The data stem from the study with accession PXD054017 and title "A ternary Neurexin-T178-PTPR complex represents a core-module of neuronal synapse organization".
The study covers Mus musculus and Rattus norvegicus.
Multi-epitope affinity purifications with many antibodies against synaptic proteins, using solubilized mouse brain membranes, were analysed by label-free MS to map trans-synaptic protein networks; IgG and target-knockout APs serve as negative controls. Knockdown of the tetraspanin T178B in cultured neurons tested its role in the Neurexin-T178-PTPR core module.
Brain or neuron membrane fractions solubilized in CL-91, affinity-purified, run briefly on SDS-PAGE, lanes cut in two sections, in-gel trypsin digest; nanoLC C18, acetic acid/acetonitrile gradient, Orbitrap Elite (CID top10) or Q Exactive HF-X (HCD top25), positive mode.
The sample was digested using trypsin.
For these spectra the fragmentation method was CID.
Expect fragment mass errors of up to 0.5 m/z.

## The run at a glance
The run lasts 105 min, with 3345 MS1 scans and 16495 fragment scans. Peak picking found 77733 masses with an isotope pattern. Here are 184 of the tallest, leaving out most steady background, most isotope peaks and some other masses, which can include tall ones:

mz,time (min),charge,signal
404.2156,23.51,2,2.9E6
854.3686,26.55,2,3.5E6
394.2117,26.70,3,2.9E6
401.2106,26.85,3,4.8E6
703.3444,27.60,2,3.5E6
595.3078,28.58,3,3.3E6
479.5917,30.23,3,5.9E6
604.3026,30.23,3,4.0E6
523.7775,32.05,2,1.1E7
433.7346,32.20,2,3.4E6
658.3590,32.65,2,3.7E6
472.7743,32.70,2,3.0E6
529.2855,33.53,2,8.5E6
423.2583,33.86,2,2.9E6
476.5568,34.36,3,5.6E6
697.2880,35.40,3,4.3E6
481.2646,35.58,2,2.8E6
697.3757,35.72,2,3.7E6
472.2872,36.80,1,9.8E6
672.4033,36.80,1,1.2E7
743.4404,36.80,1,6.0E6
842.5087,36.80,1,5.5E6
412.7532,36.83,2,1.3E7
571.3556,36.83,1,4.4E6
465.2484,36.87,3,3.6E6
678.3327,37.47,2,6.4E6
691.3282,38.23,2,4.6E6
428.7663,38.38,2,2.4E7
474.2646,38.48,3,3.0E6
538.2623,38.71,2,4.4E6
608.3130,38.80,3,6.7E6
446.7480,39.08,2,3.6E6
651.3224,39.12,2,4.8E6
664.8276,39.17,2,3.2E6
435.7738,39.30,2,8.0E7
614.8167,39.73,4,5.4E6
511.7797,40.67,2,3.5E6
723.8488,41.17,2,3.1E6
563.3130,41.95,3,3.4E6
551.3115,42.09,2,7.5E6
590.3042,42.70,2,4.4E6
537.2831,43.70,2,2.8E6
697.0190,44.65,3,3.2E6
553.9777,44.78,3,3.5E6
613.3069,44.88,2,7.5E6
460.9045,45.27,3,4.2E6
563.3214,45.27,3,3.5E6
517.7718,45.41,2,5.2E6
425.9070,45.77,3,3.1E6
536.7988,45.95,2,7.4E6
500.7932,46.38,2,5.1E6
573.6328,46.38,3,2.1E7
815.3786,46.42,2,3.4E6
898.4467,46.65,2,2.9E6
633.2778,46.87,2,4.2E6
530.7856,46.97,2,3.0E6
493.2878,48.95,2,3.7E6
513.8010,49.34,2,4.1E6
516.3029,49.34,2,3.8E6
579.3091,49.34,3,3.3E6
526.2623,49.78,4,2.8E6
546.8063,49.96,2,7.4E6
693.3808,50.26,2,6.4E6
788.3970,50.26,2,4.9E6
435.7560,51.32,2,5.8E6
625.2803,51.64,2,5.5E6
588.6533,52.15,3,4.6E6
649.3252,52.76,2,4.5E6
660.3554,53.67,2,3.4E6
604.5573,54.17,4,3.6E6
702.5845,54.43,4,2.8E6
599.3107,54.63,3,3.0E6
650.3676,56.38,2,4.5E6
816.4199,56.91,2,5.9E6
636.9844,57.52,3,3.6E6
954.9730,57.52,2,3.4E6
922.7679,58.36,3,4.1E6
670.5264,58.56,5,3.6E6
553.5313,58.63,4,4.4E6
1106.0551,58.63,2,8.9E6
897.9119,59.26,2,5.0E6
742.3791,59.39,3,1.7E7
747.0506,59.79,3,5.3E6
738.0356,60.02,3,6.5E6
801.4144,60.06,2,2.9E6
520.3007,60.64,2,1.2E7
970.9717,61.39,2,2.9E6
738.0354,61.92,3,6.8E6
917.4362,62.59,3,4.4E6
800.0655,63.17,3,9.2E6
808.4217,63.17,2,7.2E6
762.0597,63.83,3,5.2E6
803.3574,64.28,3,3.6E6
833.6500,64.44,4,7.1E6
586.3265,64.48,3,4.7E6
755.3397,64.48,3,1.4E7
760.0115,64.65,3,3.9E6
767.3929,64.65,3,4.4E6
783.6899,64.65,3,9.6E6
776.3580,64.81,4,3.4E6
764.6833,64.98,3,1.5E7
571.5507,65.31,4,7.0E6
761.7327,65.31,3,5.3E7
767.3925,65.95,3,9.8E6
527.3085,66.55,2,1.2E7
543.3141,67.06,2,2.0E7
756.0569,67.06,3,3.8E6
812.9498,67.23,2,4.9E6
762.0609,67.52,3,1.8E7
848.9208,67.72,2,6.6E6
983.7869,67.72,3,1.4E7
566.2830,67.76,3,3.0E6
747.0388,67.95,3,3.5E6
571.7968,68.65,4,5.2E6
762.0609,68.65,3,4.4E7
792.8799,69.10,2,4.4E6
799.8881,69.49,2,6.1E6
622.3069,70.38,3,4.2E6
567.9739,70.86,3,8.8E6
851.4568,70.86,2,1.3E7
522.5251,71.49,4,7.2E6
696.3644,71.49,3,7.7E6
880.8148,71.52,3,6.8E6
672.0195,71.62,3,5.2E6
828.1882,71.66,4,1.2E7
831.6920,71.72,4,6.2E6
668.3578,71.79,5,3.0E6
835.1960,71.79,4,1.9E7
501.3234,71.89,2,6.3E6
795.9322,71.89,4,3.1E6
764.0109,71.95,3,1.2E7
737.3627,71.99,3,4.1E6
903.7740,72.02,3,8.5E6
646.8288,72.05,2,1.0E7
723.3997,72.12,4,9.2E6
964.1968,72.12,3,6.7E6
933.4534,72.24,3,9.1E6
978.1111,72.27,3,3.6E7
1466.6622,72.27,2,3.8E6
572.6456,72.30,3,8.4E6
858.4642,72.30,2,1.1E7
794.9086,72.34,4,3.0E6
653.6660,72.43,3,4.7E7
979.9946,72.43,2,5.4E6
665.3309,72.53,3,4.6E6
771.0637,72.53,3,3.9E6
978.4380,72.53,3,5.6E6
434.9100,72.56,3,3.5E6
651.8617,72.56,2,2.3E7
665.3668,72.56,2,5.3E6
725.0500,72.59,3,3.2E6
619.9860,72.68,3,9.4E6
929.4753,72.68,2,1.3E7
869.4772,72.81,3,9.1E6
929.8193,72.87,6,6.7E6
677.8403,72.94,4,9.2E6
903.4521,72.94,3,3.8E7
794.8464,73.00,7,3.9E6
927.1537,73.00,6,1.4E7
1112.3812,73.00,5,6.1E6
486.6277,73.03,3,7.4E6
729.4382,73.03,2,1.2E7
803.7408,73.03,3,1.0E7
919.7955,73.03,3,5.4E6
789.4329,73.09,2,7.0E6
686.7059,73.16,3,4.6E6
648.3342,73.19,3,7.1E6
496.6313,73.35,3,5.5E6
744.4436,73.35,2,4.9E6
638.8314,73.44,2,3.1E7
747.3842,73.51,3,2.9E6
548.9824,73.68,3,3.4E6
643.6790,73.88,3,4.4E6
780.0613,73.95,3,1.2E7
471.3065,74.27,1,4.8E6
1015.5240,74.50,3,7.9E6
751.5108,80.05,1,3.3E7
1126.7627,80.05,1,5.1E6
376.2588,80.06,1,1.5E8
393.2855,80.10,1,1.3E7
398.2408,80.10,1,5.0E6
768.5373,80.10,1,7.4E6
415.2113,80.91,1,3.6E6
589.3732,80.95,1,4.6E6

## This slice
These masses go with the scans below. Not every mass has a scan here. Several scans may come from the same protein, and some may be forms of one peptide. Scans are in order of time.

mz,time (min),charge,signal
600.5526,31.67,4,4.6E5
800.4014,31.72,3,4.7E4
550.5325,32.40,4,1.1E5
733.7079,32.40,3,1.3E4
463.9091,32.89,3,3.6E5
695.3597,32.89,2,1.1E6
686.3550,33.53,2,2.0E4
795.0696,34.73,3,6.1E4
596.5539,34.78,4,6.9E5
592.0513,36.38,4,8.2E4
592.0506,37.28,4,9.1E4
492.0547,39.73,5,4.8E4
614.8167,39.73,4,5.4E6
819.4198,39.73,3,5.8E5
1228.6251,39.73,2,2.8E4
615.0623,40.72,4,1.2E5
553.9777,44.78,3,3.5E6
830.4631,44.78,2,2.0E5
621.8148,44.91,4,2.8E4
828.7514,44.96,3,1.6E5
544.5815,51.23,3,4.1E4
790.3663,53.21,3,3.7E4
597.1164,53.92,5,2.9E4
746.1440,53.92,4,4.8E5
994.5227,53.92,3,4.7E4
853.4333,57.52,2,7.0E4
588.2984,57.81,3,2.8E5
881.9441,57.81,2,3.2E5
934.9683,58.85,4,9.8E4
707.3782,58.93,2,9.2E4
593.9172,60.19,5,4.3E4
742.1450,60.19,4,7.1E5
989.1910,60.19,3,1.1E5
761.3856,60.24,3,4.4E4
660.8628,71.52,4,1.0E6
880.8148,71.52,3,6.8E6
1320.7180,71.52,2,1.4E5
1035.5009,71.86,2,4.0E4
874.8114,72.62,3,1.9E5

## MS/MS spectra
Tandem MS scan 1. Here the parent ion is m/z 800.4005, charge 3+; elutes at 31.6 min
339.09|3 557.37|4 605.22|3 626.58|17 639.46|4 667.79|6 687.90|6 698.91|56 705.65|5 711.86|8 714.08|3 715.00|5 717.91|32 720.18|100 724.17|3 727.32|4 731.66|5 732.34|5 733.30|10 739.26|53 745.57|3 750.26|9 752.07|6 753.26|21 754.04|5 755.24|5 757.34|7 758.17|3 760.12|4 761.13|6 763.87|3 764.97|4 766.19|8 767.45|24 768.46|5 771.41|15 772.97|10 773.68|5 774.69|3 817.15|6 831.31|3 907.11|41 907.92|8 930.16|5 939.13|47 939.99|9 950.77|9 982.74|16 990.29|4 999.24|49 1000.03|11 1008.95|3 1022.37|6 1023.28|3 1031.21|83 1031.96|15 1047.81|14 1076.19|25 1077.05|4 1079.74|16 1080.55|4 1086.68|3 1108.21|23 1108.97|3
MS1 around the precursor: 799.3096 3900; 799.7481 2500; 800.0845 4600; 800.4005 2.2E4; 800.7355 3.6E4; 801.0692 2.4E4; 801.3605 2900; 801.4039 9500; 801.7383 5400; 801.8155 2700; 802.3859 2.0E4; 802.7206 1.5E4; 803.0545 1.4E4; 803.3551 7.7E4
Peaks accounted for:
mz,ion
557.37,y5
639.46,y11++
817.15,y15++
939.13,y17++ +PM[Oxidation]
626.58,y17+++
982.74,y18++ +S
1031.21,y19++ +P
1079.74,y20++ +P
720.18,y20+++
1108.21,y21++ +G
739.26,y21+++
771.41,y22+++ +P
339.09,b4
717.91,b15-H2O++
767.45,y14++ or b8
Proposed peptides:
- SPGPPSPM[Oxidation]VAQGTQTPHRPSTPR, 0.90
Protein: Protein bassoon (Bsn, O88737)

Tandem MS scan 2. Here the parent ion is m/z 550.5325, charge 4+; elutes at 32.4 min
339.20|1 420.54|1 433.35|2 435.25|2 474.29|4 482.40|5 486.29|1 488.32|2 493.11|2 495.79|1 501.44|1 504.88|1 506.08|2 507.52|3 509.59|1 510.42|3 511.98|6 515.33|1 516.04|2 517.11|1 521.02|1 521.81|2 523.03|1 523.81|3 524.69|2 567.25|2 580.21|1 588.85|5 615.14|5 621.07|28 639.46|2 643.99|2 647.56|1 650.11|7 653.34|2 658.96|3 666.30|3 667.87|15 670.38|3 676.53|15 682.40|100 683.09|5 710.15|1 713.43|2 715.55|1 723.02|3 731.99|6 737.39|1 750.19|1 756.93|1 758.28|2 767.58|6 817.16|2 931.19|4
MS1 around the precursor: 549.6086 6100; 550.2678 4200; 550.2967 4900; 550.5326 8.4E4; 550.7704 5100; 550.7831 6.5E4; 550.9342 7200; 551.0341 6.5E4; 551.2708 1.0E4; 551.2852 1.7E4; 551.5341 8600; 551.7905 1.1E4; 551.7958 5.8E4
Peaks accounted for:
mz,ion
474.29,y8++
639.46,y11++ +TQT
667.87,y12++ +G
731.99,y13++ +Q
767.58,y14++ +A
931.19,y17++ +PMV
621.07,y17+++
682.40,y19+++ +PS
666.30,b7
676.53,y19-H2O+++
Proposed peptides:
- GPPSPMVAQGTQTPHRPSTPR, 0.99
Protein: Protein bassoon (Bsn, O88737)

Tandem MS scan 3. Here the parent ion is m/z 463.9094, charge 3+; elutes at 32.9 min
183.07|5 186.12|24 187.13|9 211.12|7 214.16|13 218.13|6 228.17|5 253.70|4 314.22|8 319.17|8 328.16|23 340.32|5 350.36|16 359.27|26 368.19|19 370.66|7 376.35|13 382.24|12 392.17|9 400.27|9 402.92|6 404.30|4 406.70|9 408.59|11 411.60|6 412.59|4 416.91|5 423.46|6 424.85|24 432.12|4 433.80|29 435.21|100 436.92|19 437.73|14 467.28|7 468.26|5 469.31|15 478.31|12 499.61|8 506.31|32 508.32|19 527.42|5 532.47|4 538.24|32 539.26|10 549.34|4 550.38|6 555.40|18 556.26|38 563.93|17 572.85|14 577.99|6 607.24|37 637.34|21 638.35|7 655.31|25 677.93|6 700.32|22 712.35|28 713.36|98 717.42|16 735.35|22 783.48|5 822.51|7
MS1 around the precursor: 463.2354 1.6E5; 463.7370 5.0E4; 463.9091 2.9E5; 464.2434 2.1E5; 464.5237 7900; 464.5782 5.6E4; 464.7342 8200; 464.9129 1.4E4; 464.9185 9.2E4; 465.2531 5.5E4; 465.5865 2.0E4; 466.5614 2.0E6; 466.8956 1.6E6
Peaks accounted for:
mz,ion
435.21,y3 +PYR
218.13,y3++
506.31,y4 +A
253.70,y4++
607.24,y5 +T
735.35,y6 +Q
368.19,y6++
228.17,b2 +QV
556.26,b5 +EQA
655.31,b6 +V
328.16,b6++
783.48,b7 +Q
392.17,b7++
478.31,b9++ +TA
359.27,y6-H2O++
211.12,b2-NH3
467.28,b4-H2O
538.24,b5-H2O
637.34,b6-H2O
319.17,b6-H2O++
433.80,b8-H2O++
469.31,b9-H2O++
638.35,b6-H2O M+1
Proposed peptides:
- QVEQAVQTAPYR, 0.99
Protein: Protein bassoon (Bsn, O88737)

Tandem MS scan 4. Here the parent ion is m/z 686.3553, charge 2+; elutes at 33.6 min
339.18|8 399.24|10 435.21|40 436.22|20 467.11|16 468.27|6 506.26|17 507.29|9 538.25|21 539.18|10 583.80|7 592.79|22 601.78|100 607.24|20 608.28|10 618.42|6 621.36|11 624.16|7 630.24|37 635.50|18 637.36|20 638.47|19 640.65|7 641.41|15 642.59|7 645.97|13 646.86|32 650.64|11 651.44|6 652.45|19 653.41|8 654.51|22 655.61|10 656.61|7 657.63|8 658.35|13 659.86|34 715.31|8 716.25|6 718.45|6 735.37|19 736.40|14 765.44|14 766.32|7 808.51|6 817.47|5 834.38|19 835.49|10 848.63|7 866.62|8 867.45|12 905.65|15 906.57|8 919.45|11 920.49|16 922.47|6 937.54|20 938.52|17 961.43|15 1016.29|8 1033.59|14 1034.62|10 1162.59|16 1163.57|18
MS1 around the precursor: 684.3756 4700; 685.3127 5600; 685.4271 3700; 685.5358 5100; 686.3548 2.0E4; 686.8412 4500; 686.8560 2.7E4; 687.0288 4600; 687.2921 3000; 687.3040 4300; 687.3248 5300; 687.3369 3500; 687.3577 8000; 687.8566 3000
Relative to scan 3, this peptide measures about 18.01 Da lighter. Shared peaks include scan 3's y3, y4, y5 and y6. Shifted by that mass: scan 3's b5 to 538.25, b6 to 637.36, b7 to 765.44.
Peaks accounted for:
mz,ion
435.21,y3 +PYR
506.26,y4 +A
607.24,y5 +T
735.37,y6 +Q
834.38,y7 +V
1033.59,y9 +QA
339.18,b3 +QVE[Dehydrated]
467.11,b4 +Q
538.25,b5 +A
637.36,b6 +V
765.44,b7 +Q
937.54,b9 +TA
718.45,y6-NH3
817.47,y7-NH3
919.45,b9-H2O
920.49,b9-NH3
468.27,b4 M+1
539.18,b5 M+1
608.28,y5 M+1
766.32,b7 M+1
835.49,y7 M+1
1034.62,y9 M+1
Proposed peptides:
- QVE[Dehydrated]QAVQTAPYR, 0.65
Protein: Protein bassoon (Bsn, O88737), if the peptide is right

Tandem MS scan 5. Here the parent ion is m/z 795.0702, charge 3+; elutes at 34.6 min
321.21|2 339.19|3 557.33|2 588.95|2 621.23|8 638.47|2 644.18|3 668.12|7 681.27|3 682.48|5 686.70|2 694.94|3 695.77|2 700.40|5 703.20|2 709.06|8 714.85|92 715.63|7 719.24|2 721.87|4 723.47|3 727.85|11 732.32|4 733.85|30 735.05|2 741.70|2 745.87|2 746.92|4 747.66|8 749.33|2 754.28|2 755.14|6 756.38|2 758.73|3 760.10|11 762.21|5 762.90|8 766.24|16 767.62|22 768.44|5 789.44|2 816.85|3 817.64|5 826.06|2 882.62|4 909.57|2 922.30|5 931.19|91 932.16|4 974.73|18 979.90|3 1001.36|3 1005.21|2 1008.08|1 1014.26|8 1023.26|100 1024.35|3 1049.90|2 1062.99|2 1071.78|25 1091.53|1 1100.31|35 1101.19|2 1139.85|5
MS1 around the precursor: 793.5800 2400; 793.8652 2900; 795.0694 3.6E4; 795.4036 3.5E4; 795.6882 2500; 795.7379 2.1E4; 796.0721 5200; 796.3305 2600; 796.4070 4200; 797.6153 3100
Compared with scan 1, the neutral mass is about 15.99 Da lighter. Recurring here: scan 1's b4 and y15++. Shifted by that mass, divided by the ion's charge: that scan's y17++ to 931.19, y18++ to 974.73, y19++ to 1023.26, y20++ to 1071.78, y20+++ to 714.85.
Peaks accounted for:
mz,ion
816.85,y15++
882.62,y16++ +M
931.19,y17++ +P
974.73,y18++ +S
1023.26,y19++ +P
1071.78,y20++ +P
714.85,y20+++
1100.31,y21++ +G
733.85,y21+++
766.24,y22+++ +P
339.19,b4
1014.26,y19-H2O++
727.85,y21-H2O+++
760.10,y22-H2O+++
709.06,y20-H2O+++ or y20-NH3+++
767.62,y14++ or b16++
Proposed peptides:
- SPGPPSPMVAQGTQTPHRPSTPR, 0.99
Protein: Protein bassoon (Bsn, O88737)

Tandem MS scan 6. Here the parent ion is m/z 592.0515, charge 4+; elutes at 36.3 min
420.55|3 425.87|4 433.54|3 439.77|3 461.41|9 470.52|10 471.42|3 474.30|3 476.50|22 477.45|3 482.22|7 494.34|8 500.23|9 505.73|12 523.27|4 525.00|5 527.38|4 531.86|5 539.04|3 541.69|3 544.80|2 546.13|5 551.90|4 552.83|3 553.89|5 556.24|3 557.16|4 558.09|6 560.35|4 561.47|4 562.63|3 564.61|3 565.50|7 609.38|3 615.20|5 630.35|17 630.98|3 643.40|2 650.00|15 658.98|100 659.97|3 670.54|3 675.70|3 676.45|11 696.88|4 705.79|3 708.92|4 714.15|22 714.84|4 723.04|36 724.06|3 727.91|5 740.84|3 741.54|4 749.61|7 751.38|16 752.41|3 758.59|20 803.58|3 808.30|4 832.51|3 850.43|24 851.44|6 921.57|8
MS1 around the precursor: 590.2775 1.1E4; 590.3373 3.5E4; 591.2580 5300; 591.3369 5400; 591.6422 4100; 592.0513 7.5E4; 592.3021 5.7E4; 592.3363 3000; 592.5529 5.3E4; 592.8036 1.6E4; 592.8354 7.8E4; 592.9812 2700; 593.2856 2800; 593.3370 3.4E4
Peaks accounted for:
mz,ion
630.35,y11++
658.98,y12++ +G
723.04,y13++ +Q
676.45,y19+++
523.27,b6
751.38,b8 +PM
921.57,b10 +VA
461.41,b10++
650.00,y12-H2O++
758.59,y14++ or b16++
850.43,y7 or b9
752.41,b8 M+1
Proposed peptides:
- SPGPPSPMVAQGT[Dehydrated]QTPHRPSTPR, 0.45
- SPGPPSPMVAQGTQT[Dehydrated]PHRPSTPR, 0.20
- SPGPPSPMVAQGTQTPHRPST[Dehydrated]PR, 0.10
- SPGPPSPMVAQGTQTPHRPS[Dehydrated]TPR, 0.10
Protein: Protein bassoon (Bsn, O88737)

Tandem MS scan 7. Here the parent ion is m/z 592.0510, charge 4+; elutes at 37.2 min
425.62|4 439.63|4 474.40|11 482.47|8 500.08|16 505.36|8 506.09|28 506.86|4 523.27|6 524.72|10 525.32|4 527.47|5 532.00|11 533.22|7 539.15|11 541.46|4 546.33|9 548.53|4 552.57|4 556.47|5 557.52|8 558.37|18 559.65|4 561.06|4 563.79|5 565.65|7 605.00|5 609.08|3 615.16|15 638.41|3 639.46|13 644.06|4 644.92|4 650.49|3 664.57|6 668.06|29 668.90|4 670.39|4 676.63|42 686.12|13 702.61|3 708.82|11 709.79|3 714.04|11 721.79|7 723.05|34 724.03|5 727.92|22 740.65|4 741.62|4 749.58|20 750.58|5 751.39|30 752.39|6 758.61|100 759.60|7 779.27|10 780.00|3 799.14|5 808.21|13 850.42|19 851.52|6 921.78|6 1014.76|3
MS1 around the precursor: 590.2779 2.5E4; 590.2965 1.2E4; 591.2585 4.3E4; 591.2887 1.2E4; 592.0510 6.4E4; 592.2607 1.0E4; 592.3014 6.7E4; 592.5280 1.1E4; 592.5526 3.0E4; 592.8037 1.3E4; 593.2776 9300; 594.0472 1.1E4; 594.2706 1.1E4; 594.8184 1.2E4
Peaks accounted for: none made
Proposed peptides: unknown

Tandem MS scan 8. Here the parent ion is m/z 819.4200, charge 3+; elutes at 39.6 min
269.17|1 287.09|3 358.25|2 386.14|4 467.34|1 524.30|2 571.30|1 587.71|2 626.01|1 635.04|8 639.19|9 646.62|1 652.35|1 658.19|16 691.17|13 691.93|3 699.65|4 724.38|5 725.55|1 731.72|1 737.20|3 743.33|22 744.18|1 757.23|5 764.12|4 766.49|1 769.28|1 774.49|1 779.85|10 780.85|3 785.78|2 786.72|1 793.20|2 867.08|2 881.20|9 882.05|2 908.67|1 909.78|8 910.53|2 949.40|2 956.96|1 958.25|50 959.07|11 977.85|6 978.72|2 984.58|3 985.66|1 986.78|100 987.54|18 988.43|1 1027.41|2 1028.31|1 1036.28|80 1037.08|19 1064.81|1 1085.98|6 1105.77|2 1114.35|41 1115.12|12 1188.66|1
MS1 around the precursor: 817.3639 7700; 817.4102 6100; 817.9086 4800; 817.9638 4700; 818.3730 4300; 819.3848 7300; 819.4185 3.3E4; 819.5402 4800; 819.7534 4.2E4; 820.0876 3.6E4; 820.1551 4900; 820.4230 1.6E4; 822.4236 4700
Peaks accounted for:
mz,ion
724.38,y7
984.58,y9 +PY
635.04,y11++ +QR
699.65,y12++ +E
764.12,y13++ +E
881.20,y15++ +PH
909.78,y16++ +G
958.25,y17++ +P
986.78,y18++ +G
658.19,y18+++
1036.28,y19++ +V
691.17,y19+++
1085.98,y20++ +V
1114.35,y21++ +G
743.33,y21+++
287.09,b3 +TQG
386.14,b4 +V
793.20,b9
779.85,y22-H2O+++
358.25,a4
639.19,b7 or y17+++
725.55,y7 M+1
985.66,y9 M+1
Proposed peptides:
- TQGVVGPGPHEEQRPYPQGLPGR, 0.99
Protein: Protein bassoon (Bsn, O88737)

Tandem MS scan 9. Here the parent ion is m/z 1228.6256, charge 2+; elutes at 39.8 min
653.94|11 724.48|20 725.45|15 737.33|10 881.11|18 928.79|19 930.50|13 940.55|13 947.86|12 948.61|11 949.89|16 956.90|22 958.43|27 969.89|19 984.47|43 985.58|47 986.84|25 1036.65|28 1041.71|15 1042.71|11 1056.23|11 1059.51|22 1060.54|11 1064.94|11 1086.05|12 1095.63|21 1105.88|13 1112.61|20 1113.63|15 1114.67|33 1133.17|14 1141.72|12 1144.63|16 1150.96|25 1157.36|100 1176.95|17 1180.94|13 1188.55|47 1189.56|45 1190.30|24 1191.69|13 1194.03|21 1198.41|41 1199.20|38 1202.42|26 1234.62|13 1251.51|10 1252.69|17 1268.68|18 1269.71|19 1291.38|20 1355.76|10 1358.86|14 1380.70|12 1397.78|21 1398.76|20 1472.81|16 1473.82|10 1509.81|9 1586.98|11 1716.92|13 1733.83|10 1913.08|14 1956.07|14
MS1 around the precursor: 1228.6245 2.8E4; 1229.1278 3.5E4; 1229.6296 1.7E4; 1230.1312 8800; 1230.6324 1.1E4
The same neutral mass as scan 8, at another charge and at about the same time. Recurring here: that scan's y7, y9 and y15++.
Peaks accounted for:
mz,ion
724.48,y7
984.47,y9 +PY
1268.68,y11 +QR
1397.78,y12 +E
881.11,y15++ +PHE
930.50,b10
1059.51,b11 +E
1188.55,b12 +E
1472.81,b14 +QR
1141.72,b22++
1380.70,y12-NH3
1060.54,b11 M+1
1398.76,y12 M+1
1473.82,b14 M+1
Proposed peptides:
- TQGVVGPGPHEEQRPYPQGLPGR, 0.99
Protein: Protein bassoon (Bsn, O88737)

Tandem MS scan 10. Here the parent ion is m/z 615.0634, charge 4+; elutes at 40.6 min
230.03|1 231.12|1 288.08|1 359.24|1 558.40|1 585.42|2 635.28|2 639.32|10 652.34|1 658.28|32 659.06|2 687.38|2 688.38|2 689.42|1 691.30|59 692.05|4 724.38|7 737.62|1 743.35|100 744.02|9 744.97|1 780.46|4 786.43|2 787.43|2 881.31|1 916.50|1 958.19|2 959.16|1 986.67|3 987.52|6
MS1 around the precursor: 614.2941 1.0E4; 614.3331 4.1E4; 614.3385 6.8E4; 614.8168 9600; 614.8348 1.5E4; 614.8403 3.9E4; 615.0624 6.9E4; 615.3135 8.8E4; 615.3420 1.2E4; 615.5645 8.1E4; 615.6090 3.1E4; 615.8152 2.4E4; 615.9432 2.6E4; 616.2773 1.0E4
Peaks accounted for:
mz,ion
724.38,y7
639.32,y17+++
986.67,y18++ +G
658.28,y18+++
691.30,y19+++ +V
743.35,y21+++ +GV
Proposed peptides:
- TQ[Deamidated]GVVGPGPHEEQRPYPQGLPGR, 0.45
- TQGVVGPGPHEEQ[Deamidated]RPYPQGLPGR, 0.35
Protein: Protein bassoon (Bsn, O88737), if the peptide is right

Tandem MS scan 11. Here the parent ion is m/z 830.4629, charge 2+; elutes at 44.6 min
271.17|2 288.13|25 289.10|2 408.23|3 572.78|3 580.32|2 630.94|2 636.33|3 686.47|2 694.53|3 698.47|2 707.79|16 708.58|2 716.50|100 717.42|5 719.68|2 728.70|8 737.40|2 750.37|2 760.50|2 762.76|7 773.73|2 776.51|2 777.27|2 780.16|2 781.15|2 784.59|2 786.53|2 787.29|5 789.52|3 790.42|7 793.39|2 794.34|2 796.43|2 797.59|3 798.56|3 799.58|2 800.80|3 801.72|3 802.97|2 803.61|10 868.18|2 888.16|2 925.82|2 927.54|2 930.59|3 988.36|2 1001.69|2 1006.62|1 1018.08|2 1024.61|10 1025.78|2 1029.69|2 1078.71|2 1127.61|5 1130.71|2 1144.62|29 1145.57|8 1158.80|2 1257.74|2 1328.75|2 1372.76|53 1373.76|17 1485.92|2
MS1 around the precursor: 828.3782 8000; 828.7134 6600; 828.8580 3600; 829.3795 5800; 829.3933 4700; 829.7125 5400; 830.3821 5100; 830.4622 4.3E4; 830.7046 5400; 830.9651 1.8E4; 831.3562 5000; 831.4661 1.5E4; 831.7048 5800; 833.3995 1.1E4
Peaks accounted for:
mz,ion
288.13,y2 +LR
927.54,y9
1024.61,y10 +P
781.15,y15++
636.33,b6
988.36,b10
1372.76,b14
707.79,y14-H2O++ or y14-NH3++
716.50,y14++ or b7-NH3
1025.78,y10 M+1
1373.76,b14 M+1
Proposed peptides:
- VEPGPRPPGTAVVDLR, 0.99
Protein: Protein bassoon (Bsn, O88737)

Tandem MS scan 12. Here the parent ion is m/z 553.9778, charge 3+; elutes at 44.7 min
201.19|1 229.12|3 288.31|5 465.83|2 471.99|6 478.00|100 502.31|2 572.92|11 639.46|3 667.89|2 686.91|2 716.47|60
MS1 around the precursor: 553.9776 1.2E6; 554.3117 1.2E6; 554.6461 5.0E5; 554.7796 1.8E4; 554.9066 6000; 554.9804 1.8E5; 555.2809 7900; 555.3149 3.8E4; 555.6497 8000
Peaks accounted for:
mz,ion
288.31,y2 +LR
502.31,y4 +VD
639.46,y12++
716.47,y14++ +PG
478.00,y14+++
229.12,b2 +VE
Proposed peptides:
- VEPGPRPPGTAVVDLR, 0.90
Protein: Protein bassoon (Bsn, O88737)

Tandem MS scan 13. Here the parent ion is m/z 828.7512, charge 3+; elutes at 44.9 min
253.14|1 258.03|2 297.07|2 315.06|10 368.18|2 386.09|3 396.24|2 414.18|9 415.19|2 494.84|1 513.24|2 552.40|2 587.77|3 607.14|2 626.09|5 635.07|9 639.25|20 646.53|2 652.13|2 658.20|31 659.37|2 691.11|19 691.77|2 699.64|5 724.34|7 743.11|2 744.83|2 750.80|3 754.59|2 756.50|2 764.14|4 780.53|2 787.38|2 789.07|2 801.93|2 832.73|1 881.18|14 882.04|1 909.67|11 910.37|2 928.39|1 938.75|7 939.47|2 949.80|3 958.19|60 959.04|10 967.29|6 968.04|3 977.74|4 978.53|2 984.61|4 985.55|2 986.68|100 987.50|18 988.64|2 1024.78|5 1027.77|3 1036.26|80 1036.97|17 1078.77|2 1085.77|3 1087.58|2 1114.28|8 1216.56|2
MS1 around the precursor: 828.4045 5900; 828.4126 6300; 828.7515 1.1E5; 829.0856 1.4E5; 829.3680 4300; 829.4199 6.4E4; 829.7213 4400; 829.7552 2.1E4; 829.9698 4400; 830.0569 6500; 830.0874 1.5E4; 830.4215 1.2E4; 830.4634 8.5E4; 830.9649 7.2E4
Compared with scan 8, the neutral mass is about 27.99 Da heavier. The peaks in common include that scan's y13++, y16++, y17++, y18++, y18+++, y19++, y20++ and y21++. Shifted by that mass: that scan's b3 to 315.06, b4 to 414.18.
Peaks accounted for:
mz,ion
635.07,y11++
764.14,y13++ +EE
909.67,y16++ +GPH
958.19,y17++ +P
986.68,y18++ +G
658.20,y18+++
1036.26,y19++ +V
1085.77,y20++ +V
1114.28,y21++ +G
258.03,b2 +[Formyl]-TQ
315.06,b3 +G
414.18,b4 +V
1216.56,b12
750.80,b14++ +QR
1078.77,b20++
297.07,b3-H2O
639.25,y17+++ or a7
691.11,y19+++ or y12-NH3++
881.18,y15++ or b16++
415.19,b4 M+1
Proposed peptides:
- [Formyl]-TQGVVGPGPHEEQRPYPQGLPGR, 0.85
Protein: Protein bassoon (Bsn, O88737)

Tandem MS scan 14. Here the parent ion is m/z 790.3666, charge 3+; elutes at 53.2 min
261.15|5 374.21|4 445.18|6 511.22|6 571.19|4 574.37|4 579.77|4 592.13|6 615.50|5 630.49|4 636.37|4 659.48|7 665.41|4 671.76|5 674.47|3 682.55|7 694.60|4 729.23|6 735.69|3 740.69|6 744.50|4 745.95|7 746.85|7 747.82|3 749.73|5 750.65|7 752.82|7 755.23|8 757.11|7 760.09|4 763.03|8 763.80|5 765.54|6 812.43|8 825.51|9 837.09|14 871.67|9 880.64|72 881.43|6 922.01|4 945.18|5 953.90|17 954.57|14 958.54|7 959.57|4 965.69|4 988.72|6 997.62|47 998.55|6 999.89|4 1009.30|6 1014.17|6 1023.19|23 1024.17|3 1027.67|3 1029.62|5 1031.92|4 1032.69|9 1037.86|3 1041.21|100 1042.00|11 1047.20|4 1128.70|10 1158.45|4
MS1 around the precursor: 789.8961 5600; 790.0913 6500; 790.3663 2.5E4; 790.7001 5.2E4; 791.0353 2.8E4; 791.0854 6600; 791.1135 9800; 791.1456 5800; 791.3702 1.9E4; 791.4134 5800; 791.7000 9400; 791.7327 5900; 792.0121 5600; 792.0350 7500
Peaks accounted for:
mz,ion
511.22,y4
674.47,y5 +Y
958.54,y8 +GLN
1029.62,y9 +A
1158.45,y10 +E
579.77,y10++
615.50,y11++ +A
837.09,y15++
880.64,y16++ +S
1032.69,y19++ +SSM
812.43,b7
871.67,y16-H2O++
959.57,y8 M+1
Proposed peptides:
- [Formyl]-LYSSMSDTNLAEAGLNYHAQR, 0.85
Protein: Protein bassoon (Bsn, O88737)

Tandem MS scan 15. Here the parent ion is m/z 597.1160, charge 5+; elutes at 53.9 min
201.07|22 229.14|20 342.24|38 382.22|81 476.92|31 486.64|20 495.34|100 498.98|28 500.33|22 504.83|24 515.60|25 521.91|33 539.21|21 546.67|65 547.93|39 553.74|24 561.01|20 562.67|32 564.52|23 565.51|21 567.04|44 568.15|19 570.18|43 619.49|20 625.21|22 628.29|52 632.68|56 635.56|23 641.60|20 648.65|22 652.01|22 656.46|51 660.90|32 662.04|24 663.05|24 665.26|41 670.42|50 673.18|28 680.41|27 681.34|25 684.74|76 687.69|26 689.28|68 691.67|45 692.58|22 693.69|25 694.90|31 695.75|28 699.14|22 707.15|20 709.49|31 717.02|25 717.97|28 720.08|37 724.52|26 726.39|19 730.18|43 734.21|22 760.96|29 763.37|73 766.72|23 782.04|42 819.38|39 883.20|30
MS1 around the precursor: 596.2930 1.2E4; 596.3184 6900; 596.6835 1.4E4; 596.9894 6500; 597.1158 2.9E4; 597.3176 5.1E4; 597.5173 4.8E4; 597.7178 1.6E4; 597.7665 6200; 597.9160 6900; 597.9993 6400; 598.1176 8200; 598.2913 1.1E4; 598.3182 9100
Peaks accounted for:
mz,ion
763.37,y7
819.38,y16++
641.60,y19+++ +QGV
665.26,y20+++ +A
717.97,y22+++ +GT
229.14,b2 +DI
342.24,b3 +L
201.07,a2
Proposed peptides:
- DILITQM[Oxidation]GTAQGVGLKPGPVPEPGAEPHR, 0.90
Protein: Protein bassoon (Bsn, O88737)

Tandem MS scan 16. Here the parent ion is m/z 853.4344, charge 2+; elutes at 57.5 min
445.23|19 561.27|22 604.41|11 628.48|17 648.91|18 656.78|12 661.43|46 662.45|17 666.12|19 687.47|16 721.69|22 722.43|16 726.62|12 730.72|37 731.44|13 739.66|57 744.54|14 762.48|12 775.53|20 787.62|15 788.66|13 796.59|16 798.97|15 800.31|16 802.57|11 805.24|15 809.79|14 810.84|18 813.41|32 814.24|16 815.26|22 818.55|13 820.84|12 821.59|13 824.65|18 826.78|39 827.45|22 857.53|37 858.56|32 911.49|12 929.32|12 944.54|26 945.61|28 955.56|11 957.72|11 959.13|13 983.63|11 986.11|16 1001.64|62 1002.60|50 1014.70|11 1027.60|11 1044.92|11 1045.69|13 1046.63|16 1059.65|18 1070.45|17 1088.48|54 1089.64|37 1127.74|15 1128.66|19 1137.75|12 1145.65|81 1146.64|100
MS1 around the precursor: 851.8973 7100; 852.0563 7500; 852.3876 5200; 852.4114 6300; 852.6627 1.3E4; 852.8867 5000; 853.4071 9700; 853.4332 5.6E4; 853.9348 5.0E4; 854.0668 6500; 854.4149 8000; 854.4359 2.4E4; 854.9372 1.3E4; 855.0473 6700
Peaks accounted for:
mz,ion
445.23,y4
661.43,y6 +CL
857.53,y8 +PV
944.54,y9 +S
1001.64,y10 +G
1088.48,y11 +S
1145.65,y12 +G
739.66,y15++ +FGQ
561.27,b5
1027.60,b11-H2O
662.45,y6 M+1
1002.60,y10 M+1
1089.64,y11 M+1
Proposed peptides:
- LDFGQGSGSPVCLAQVK, 0.99
Protein: Protein bassoon (Bsn, O88737)

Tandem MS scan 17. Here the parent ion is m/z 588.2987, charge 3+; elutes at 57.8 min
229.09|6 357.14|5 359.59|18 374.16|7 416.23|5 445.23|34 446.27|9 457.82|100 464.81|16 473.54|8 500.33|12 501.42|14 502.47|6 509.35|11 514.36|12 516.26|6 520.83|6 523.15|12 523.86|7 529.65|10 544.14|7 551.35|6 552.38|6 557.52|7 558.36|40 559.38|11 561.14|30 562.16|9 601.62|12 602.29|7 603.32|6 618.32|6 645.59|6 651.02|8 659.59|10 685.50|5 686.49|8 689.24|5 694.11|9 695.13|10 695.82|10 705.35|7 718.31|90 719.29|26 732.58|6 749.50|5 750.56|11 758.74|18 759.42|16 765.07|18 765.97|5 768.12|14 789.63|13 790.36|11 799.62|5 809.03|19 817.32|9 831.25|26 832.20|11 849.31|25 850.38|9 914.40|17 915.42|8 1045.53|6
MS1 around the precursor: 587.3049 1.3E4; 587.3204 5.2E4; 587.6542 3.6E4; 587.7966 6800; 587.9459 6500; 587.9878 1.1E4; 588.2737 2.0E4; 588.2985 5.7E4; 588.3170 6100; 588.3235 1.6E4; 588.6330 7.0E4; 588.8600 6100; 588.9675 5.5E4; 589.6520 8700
Compared with scan 16, this peptide measures about 57.02 Da heavier. Shared peaks include that scan's b5 and y4. Moved by the same mass, divided by the ion's charge: that scan's y6 to 718.31, y8 to 914.40, y15++ to 768.12.
Peaks accounted for:
mz,ion
374.16,y3 +QVK
445.23,y4 +A
558.36,y5 +L
718.31,y6 +C[Carbamidomethyl]
359.59,y6++
817.32,y7 +V
914.40,y8 +P
457.82,y8++
501.42,y9++ +S
529.65,y10++ +G
601.62,y12++ +GS
768.12,y15++ +FGQ
561.14,b5
618.32,b6 +G
705.35,b7 +S
849.31,b9 +GS
1045.53,b11 +PV
523.15,b11++
695.82,b14++ +C[Carbamidomethyl]LA
809.03,b16++ +QV
357.14,y3-NH3
520.83,y10-H2O++
544.14,b5-NH3
831.25,b9-H2O
464.81,b10-H2O++
514.36,b11-H2O++
446.27,y4 M+1
559.38,y5 M+1
562.16,b5 M+1
719.29,y6 M+1
832.20,b9-H2O M+1
850.38,b9 M+1
915.42,y8 M+1
Proposed peptides:
- LDFGQGSGSPVC[Carbamidomethyl]LAQVK, 0.99
Protein: Protein bassoon (Bsn, O88737)

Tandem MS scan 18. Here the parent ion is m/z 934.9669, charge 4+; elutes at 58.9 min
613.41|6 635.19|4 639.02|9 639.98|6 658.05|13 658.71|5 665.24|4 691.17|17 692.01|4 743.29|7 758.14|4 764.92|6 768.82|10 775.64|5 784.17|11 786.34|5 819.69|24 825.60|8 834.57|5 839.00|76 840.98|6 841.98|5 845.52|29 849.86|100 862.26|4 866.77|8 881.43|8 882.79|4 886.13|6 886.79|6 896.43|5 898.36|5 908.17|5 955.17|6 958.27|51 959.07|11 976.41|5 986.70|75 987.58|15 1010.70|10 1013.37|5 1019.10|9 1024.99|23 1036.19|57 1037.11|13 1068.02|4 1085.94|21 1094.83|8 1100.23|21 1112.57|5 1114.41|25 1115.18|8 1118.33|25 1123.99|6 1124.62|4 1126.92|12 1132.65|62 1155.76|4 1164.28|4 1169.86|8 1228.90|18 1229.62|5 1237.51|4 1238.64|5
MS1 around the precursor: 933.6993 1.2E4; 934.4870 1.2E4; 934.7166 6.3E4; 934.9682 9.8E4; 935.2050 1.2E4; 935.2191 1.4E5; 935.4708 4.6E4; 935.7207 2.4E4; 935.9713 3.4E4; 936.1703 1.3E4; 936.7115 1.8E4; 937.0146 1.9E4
Peaks accounted for:
mz,ion
958.27,y17++
1085.94,y20++ +VVG
1114.41,y21++ +G
1100.23,y30+++
1132.65,y31+++ +P
665.24,b6
976.41,b9 +PLT
1036.19,y19++ or b20++
Proposed peptides:
- DPEPPEPLTFRTQGVVGPGPHEEQRPYPQ[Deamidated]GLPGR via the M+1 peak, 0.30
- DPEPPEPLTFRTQGVVGPGPHEEQ[Deamidated]RPYPQGLPGR via the M+1 peak, 0.25
- DPEPPEPLTFRTQ[Deamidated]GVVGPGPHEEQRPYPQGLPGR via the M+1 peak, 0.05
Protein: Protein bassoon (Bsn, O88737), if the peptide is right

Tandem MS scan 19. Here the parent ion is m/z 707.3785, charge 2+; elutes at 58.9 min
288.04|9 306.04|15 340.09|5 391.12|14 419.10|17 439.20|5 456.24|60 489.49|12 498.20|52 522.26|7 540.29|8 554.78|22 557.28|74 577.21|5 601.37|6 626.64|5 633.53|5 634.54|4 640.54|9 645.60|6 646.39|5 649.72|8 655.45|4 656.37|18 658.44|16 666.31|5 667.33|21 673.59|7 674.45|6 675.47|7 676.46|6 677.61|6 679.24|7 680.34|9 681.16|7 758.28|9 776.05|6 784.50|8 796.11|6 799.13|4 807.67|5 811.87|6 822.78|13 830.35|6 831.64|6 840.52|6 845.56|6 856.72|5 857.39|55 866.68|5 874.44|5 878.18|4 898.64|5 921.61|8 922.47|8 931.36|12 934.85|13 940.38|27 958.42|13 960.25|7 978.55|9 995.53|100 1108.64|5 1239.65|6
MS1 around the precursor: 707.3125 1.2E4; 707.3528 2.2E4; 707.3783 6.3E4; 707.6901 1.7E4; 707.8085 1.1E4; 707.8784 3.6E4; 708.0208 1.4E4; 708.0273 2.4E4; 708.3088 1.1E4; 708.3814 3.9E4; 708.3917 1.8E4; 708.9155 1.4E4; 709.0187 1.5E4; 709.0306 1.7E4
Peaks accounted for:
mz,ion
456.24,y4
557.28,y5 +T
656.37,y6 +V
784.50,y7 +Q
995.53,y9 +PN
1108.64,y10 +L
554.78,y10++
306.04,b2 +[Formyl]-YN
419.10,b3 +L
758.28,b6 +PNQ
857.39,b7 +V
958.42,b8 +T
1239.65,b11 +PLA
439.20,y4-NH3
540.29,y5-NH3
978.55,y9-NH3
489.49,y9-H2O++
288.04,b2-H2O
940.38,b8-H2O
391.12,a3
498.20,b4-H2O or y9++
Proposed peptides:
- [Formyl]-YNLPNQVTPLAR, 0.85
Protein: Protein bassoon (Bsn, O88737)

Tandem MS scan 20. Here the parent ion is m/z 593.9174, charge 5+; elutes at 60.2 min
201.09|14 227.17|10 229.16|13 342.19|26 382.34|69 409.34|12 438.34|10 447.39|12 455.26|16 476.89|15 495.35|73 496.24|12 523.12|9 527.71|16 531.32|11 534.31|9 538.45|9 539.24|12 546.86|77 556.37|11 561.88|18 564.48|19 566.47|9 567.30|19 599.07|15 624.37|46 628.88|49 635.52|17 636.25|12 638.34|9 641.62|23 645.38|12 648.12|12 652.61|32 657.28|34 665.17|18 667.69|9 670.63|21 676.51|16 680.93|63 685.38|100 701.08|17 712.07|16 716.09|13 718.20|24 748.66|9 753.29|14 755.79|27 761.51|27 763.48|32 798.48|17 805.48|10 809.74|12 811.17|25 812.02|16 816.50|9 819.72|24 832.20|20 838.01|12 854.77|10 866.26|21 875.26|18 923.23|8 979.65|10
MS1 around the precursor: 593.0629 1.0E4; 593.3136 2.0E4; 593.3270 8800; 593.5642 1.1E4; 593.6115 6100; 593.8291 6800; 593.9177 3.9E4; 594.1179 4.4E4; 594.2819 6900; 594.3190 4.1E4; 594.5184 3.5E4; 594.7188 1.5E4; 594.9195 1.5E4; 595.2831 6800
Against scan 15, the neutral mass is about 15.99 Da lighter. Shared peaks include that scan's b2, b3, y7 and y16++.
Peaks accounted for:
mz,ion
409.34,y3 +PHR
763.48,y7
382.34,y7++
495.35,y9++ +PE
819.72,y16++
546.86,y16+++
229.16,b2 +DI
342.19,b3 +L
455.26,b4 +I
556.37,b5 +T
201.09,a2
538.45,y4 or b5-H2O
Proposed peptides:
- DILITQMGTAQGVGLKPGPVPEPGAEPHR, 0.99
Protein: Protein bassoon (Bsn, O88737)

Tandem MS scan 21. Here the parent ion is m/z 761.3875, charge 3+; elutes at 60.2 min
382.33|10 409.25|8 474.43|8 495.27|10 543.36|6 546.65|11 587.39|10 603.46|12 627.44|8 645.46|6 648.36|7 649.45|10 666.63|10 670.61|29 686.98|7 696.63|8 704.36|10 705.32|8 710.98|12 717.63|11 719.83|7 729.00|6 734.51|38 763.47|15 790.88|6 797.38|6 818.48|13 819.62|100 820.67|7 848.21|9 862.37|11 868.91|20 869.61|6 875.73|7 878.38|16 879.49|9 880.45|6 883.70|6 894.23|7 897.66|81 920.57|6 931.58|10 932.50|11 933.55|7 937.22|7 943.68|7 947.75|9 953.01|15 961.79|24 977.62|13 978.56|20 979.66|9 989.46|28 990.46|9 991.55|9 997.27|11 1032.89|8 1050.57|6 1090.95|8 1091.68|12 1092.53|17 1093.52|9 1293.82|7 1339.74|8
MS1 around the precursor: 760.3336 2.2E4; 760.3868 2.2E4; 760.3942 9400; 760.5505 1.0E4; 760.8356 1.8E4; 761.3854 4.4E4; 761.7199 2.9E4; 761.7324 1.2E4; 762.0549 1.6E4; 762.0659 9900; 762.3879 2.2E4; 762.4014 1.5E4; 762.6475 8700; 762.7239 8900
Relative to scan 20, the neutral mass is about 683.41 Da lighter. The peaks in common include that scan's y7, y7++ and y16++.
Peaks accounted for:
mz,ion
666.63,y6
763.47,y7 +P
382.33,y7++
989.46,y9 +PE
1339.74,y13
670.61,y13++
734.51,y14++ +K
819.62,y16++ +GL
897.66,y18++ +GV
961.79,y19++ +Q
997.27,y20++ +A
645.46,b7
943.68,b10 +GLK
1293.82,b14
648.36,y6-H2O
649.45,y6-NH3
627.44,b7-H2O
990.46,y9 M+1
Proposed peptides:
- MGTAQGVGLKPGPVPEPGAEPHR, 0.90
Protein: Protein bassoon (Bsn, O88737)

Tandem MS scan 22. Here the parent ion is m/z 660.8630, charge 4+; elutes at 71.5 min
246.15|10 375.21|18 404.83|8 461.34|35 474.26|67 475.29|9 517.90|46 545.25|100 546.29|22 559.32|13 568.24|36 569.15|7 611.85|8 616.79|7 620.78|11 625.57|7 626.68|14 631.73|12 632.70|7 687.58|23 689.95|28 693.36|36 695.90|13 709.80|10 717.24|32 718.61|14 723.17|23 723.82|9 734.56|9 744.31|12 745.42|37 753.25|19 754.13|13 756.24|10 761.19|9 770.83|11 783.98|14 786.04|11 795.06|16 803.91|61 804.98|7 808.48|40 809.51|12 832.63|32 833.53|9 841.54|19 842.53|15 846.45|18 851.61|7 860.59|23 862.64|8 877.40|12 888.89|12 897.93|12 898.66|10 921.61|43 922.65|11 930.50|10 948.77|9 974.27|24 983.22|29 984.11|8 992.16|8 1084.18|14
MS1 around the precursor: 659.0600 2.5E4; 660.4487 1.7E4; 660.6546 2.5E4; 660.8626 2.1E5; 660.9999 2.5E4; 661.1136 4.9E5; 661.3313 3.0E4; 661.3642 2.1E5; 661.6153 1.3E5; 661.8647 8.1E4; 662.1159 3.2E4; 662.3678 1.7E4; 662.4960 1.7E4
Peaks accounted for:
mz,ion
246.15,y2 +AR
375.21,y3 +E
474.26,y4 +V
545.25,y5 +A
745.42,y7 +SL
846.45,y8 +T
631.73,y12++
695.90,y13++ +Q
753.25,y14++ +D
803.91,y15++ +T
860.59,y16++ +L
808.48,b8
404.83,b8++
921.61,b9 +I
461.34,b9++
517.90,b10++ +L
568.24,b11++ +T
689.95,b13++ +DQ
718.61,b14++ +G
783.98,b15++ +M
841.54,b16++ +D
897.93,b17++ +L
948.77,b18++ +T
992.16,b19++ +S
1084.18,b21++ +LA
795.06,y15-H2O++
851.61,y16-H2O++
616.79,b12-H2O++
832.63,b16-H2O++
983.22,b19-H2O++
475.29,y4 M+1
546.29,y5 M+1
809.51,b8 M+1
922.65,b9 M+1
Proposed peptides:
- TAVKPTPIILTDQGMDLTSLAVEAR, 0.99
Protein: Protein bassoon (Bsn, O88737)

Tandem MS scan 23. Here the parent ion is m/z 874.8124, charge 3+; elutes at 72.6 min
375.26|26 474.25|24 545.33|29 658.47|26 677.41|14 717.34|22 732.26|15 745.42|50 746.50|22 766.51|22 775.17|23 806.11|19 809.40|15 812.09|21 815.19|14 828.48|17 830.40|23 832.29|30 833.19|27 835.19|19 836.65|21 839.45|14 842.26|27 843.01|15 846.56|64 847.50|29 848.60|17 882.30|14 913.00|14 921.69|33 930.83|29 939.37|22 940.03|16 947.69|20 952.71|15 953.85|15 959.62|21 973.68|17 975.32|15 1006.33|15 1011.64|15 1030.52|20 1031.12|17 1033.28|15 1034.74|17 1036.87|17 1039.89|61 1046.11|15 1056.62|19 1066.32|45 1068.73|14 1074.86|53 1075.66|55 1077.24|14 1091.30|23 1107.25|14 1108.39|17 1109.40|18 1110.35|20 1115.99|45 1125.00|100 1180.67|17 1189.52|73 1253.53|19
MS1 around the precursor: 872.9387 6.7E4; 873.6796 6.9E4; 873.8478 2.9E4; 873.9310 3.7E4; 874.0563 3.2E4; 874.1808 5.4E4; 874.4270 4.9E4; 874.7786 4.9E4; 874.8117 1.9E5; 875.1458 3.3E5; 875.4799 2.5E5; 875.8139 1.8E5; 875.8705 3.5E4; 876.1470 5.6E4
Peaks accounted for: none made
Proposed peptides: no peptide assigned

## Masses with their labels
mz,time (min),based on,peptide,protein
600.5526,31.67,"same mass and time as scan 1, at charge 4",SPGPPSPM[Oxidation]VAQGTQTPHRPSTPR,Bsn
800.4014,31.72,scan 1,SPGPPSPM[Oxidation]VAQGTQTPHRPSTPR,Bsn
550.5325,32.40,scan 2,GPPSPMVAQGTQTPHRPSTPR,Bsn
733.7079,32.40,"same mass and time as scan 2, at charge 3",GPPSPMVAQGTQTPHRPSTPR,Bsn
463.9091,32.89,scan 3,QVEQAVQTAPYR,Bsn
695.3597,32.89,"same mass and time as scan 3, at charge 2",QVEQAVQTAPYR,Bsn
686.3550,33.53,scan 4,QVE[Dehydrated]QAVQTAPYR (uncertain),"Bsn, if the peptide is right"
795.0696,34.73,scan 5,SPGPPSPMVAQGTQTPHRPSTPR,Bsn
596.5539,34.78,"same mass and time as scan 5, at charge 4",SPGPPSPMVAQGTQTPHRPSTPR,Bsn
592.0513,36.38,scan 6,SPGPPSPMVAQGT[Dehydrated]QTPHRPSTPR (site uncertain),Bsn
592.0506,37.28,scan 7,no label,-
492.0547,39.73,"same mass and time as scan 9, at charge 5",TQGVVGPGPHEEQRPYPQGLPGR,Bsn
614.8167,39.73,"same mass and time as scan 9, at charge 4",TQGVVGPGPHEEQRPYPQGLPGR,Bsn
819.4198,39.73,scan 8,TQGVVGPGPHEEQRPYPQGLPGR,Bsn
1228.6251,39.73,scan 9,TQGVVGPGPHEEQRPYPQGLPGR,Bsn
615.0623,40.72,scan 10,TQ[Deamidated]GVVGPGPHEEQRPYPQGLPGR (only a guess),"Bsn, if the peptide is right"
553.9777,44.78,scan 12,VEPGPRPPGTAVVDLR,Bsn
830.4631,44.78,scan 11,VEPGPRPPGTAVVDLR,Bsn
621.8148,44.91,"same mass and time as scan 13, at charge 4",[Formyl]-TQGVVGPGPHEEQRPYPQGLPGR,Bsn
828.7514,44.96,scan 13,[Formyl]-TQGVVGPGPHEEQRPYPQGLPGR,Bsn
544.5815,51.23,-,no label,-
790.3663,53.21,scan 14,[Formyl]-LYSSMSDTNLAEAGLNYHAQR,Bsn
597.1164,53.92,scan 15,DILITQM[Oxidation]GTAQGVGLKPGPVPEPGAEPHR,Bsn
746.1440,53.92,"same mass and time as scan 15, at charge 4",DILITQM[Oxidation]GTAQGVGLKPGPVPEPGAEPHR,Bsn
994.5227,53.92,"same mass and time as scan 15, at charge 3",DILITQM[Oxidation]GTAQGVGLKPGPVPEPGAEPHR,Bsn
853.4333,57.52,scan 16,LDFGQGSGSPVCLAQVK,Bsn
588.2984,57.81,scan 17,LDFGQGSGSPVC[Carbamidomethyl]LAQVK,Bsn
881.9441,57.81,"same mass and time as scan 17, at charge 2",LDFGQGSGSPVC[Carbamidomethyl]LAQVK,Bsn
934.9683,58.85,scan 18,DPEPPEPLTFRTQGVVGPGPHEEQRPYPQ[Deamidated]GLPGR via the M+1 peak (only a guess),"Bsn, if the peptide is right"
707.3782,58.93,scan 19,[Formyl]-YNLPNQVTPLAR,Bsn
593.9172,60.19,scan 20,DILITQMGTAQGVGLKPGPVPEPGAEPHR,Bsn
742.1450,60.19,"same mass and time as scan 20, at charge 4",DILITQMGTAQGVGLKPGPVPEPGAEPHR,Bsn
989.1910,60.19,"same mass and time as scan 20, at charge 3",DILITQMGTAQGVGLKPGPVPEPGAEPHR,Bsn
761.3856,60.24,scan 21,MGTAQGVGLKPGPVPEPGAEPHR,Bsn
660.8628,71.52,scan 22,TAVKPTPIILTDQGMDLTSLAVEAR,Bsn
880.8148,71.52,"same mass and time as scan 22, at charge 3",TAVKPTPIILTDQGMDLTSLAVEAR,Bsn
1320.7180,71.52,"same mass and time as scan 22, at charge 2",TAVKPTPIILTDQGMDLTSLAVEAR,Bsn
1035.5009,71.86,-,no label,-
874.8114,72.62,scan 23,no label,-

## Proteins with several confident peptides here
- Scans 1, 2, 3, 5, 6, 8, 9, 11, 12, 13, 14, 15, 16, 17, 19, 20, 21 and 22: 11 peptides of Protein bassoon (Bsn, O88737). These scans cover residues 1525-1547, 1657-1697, 1764-1792, 1807-1818, 1820-1848 and 1962-2005 of its 3942 residues. Scans 4, 10 and 18 may belong here too.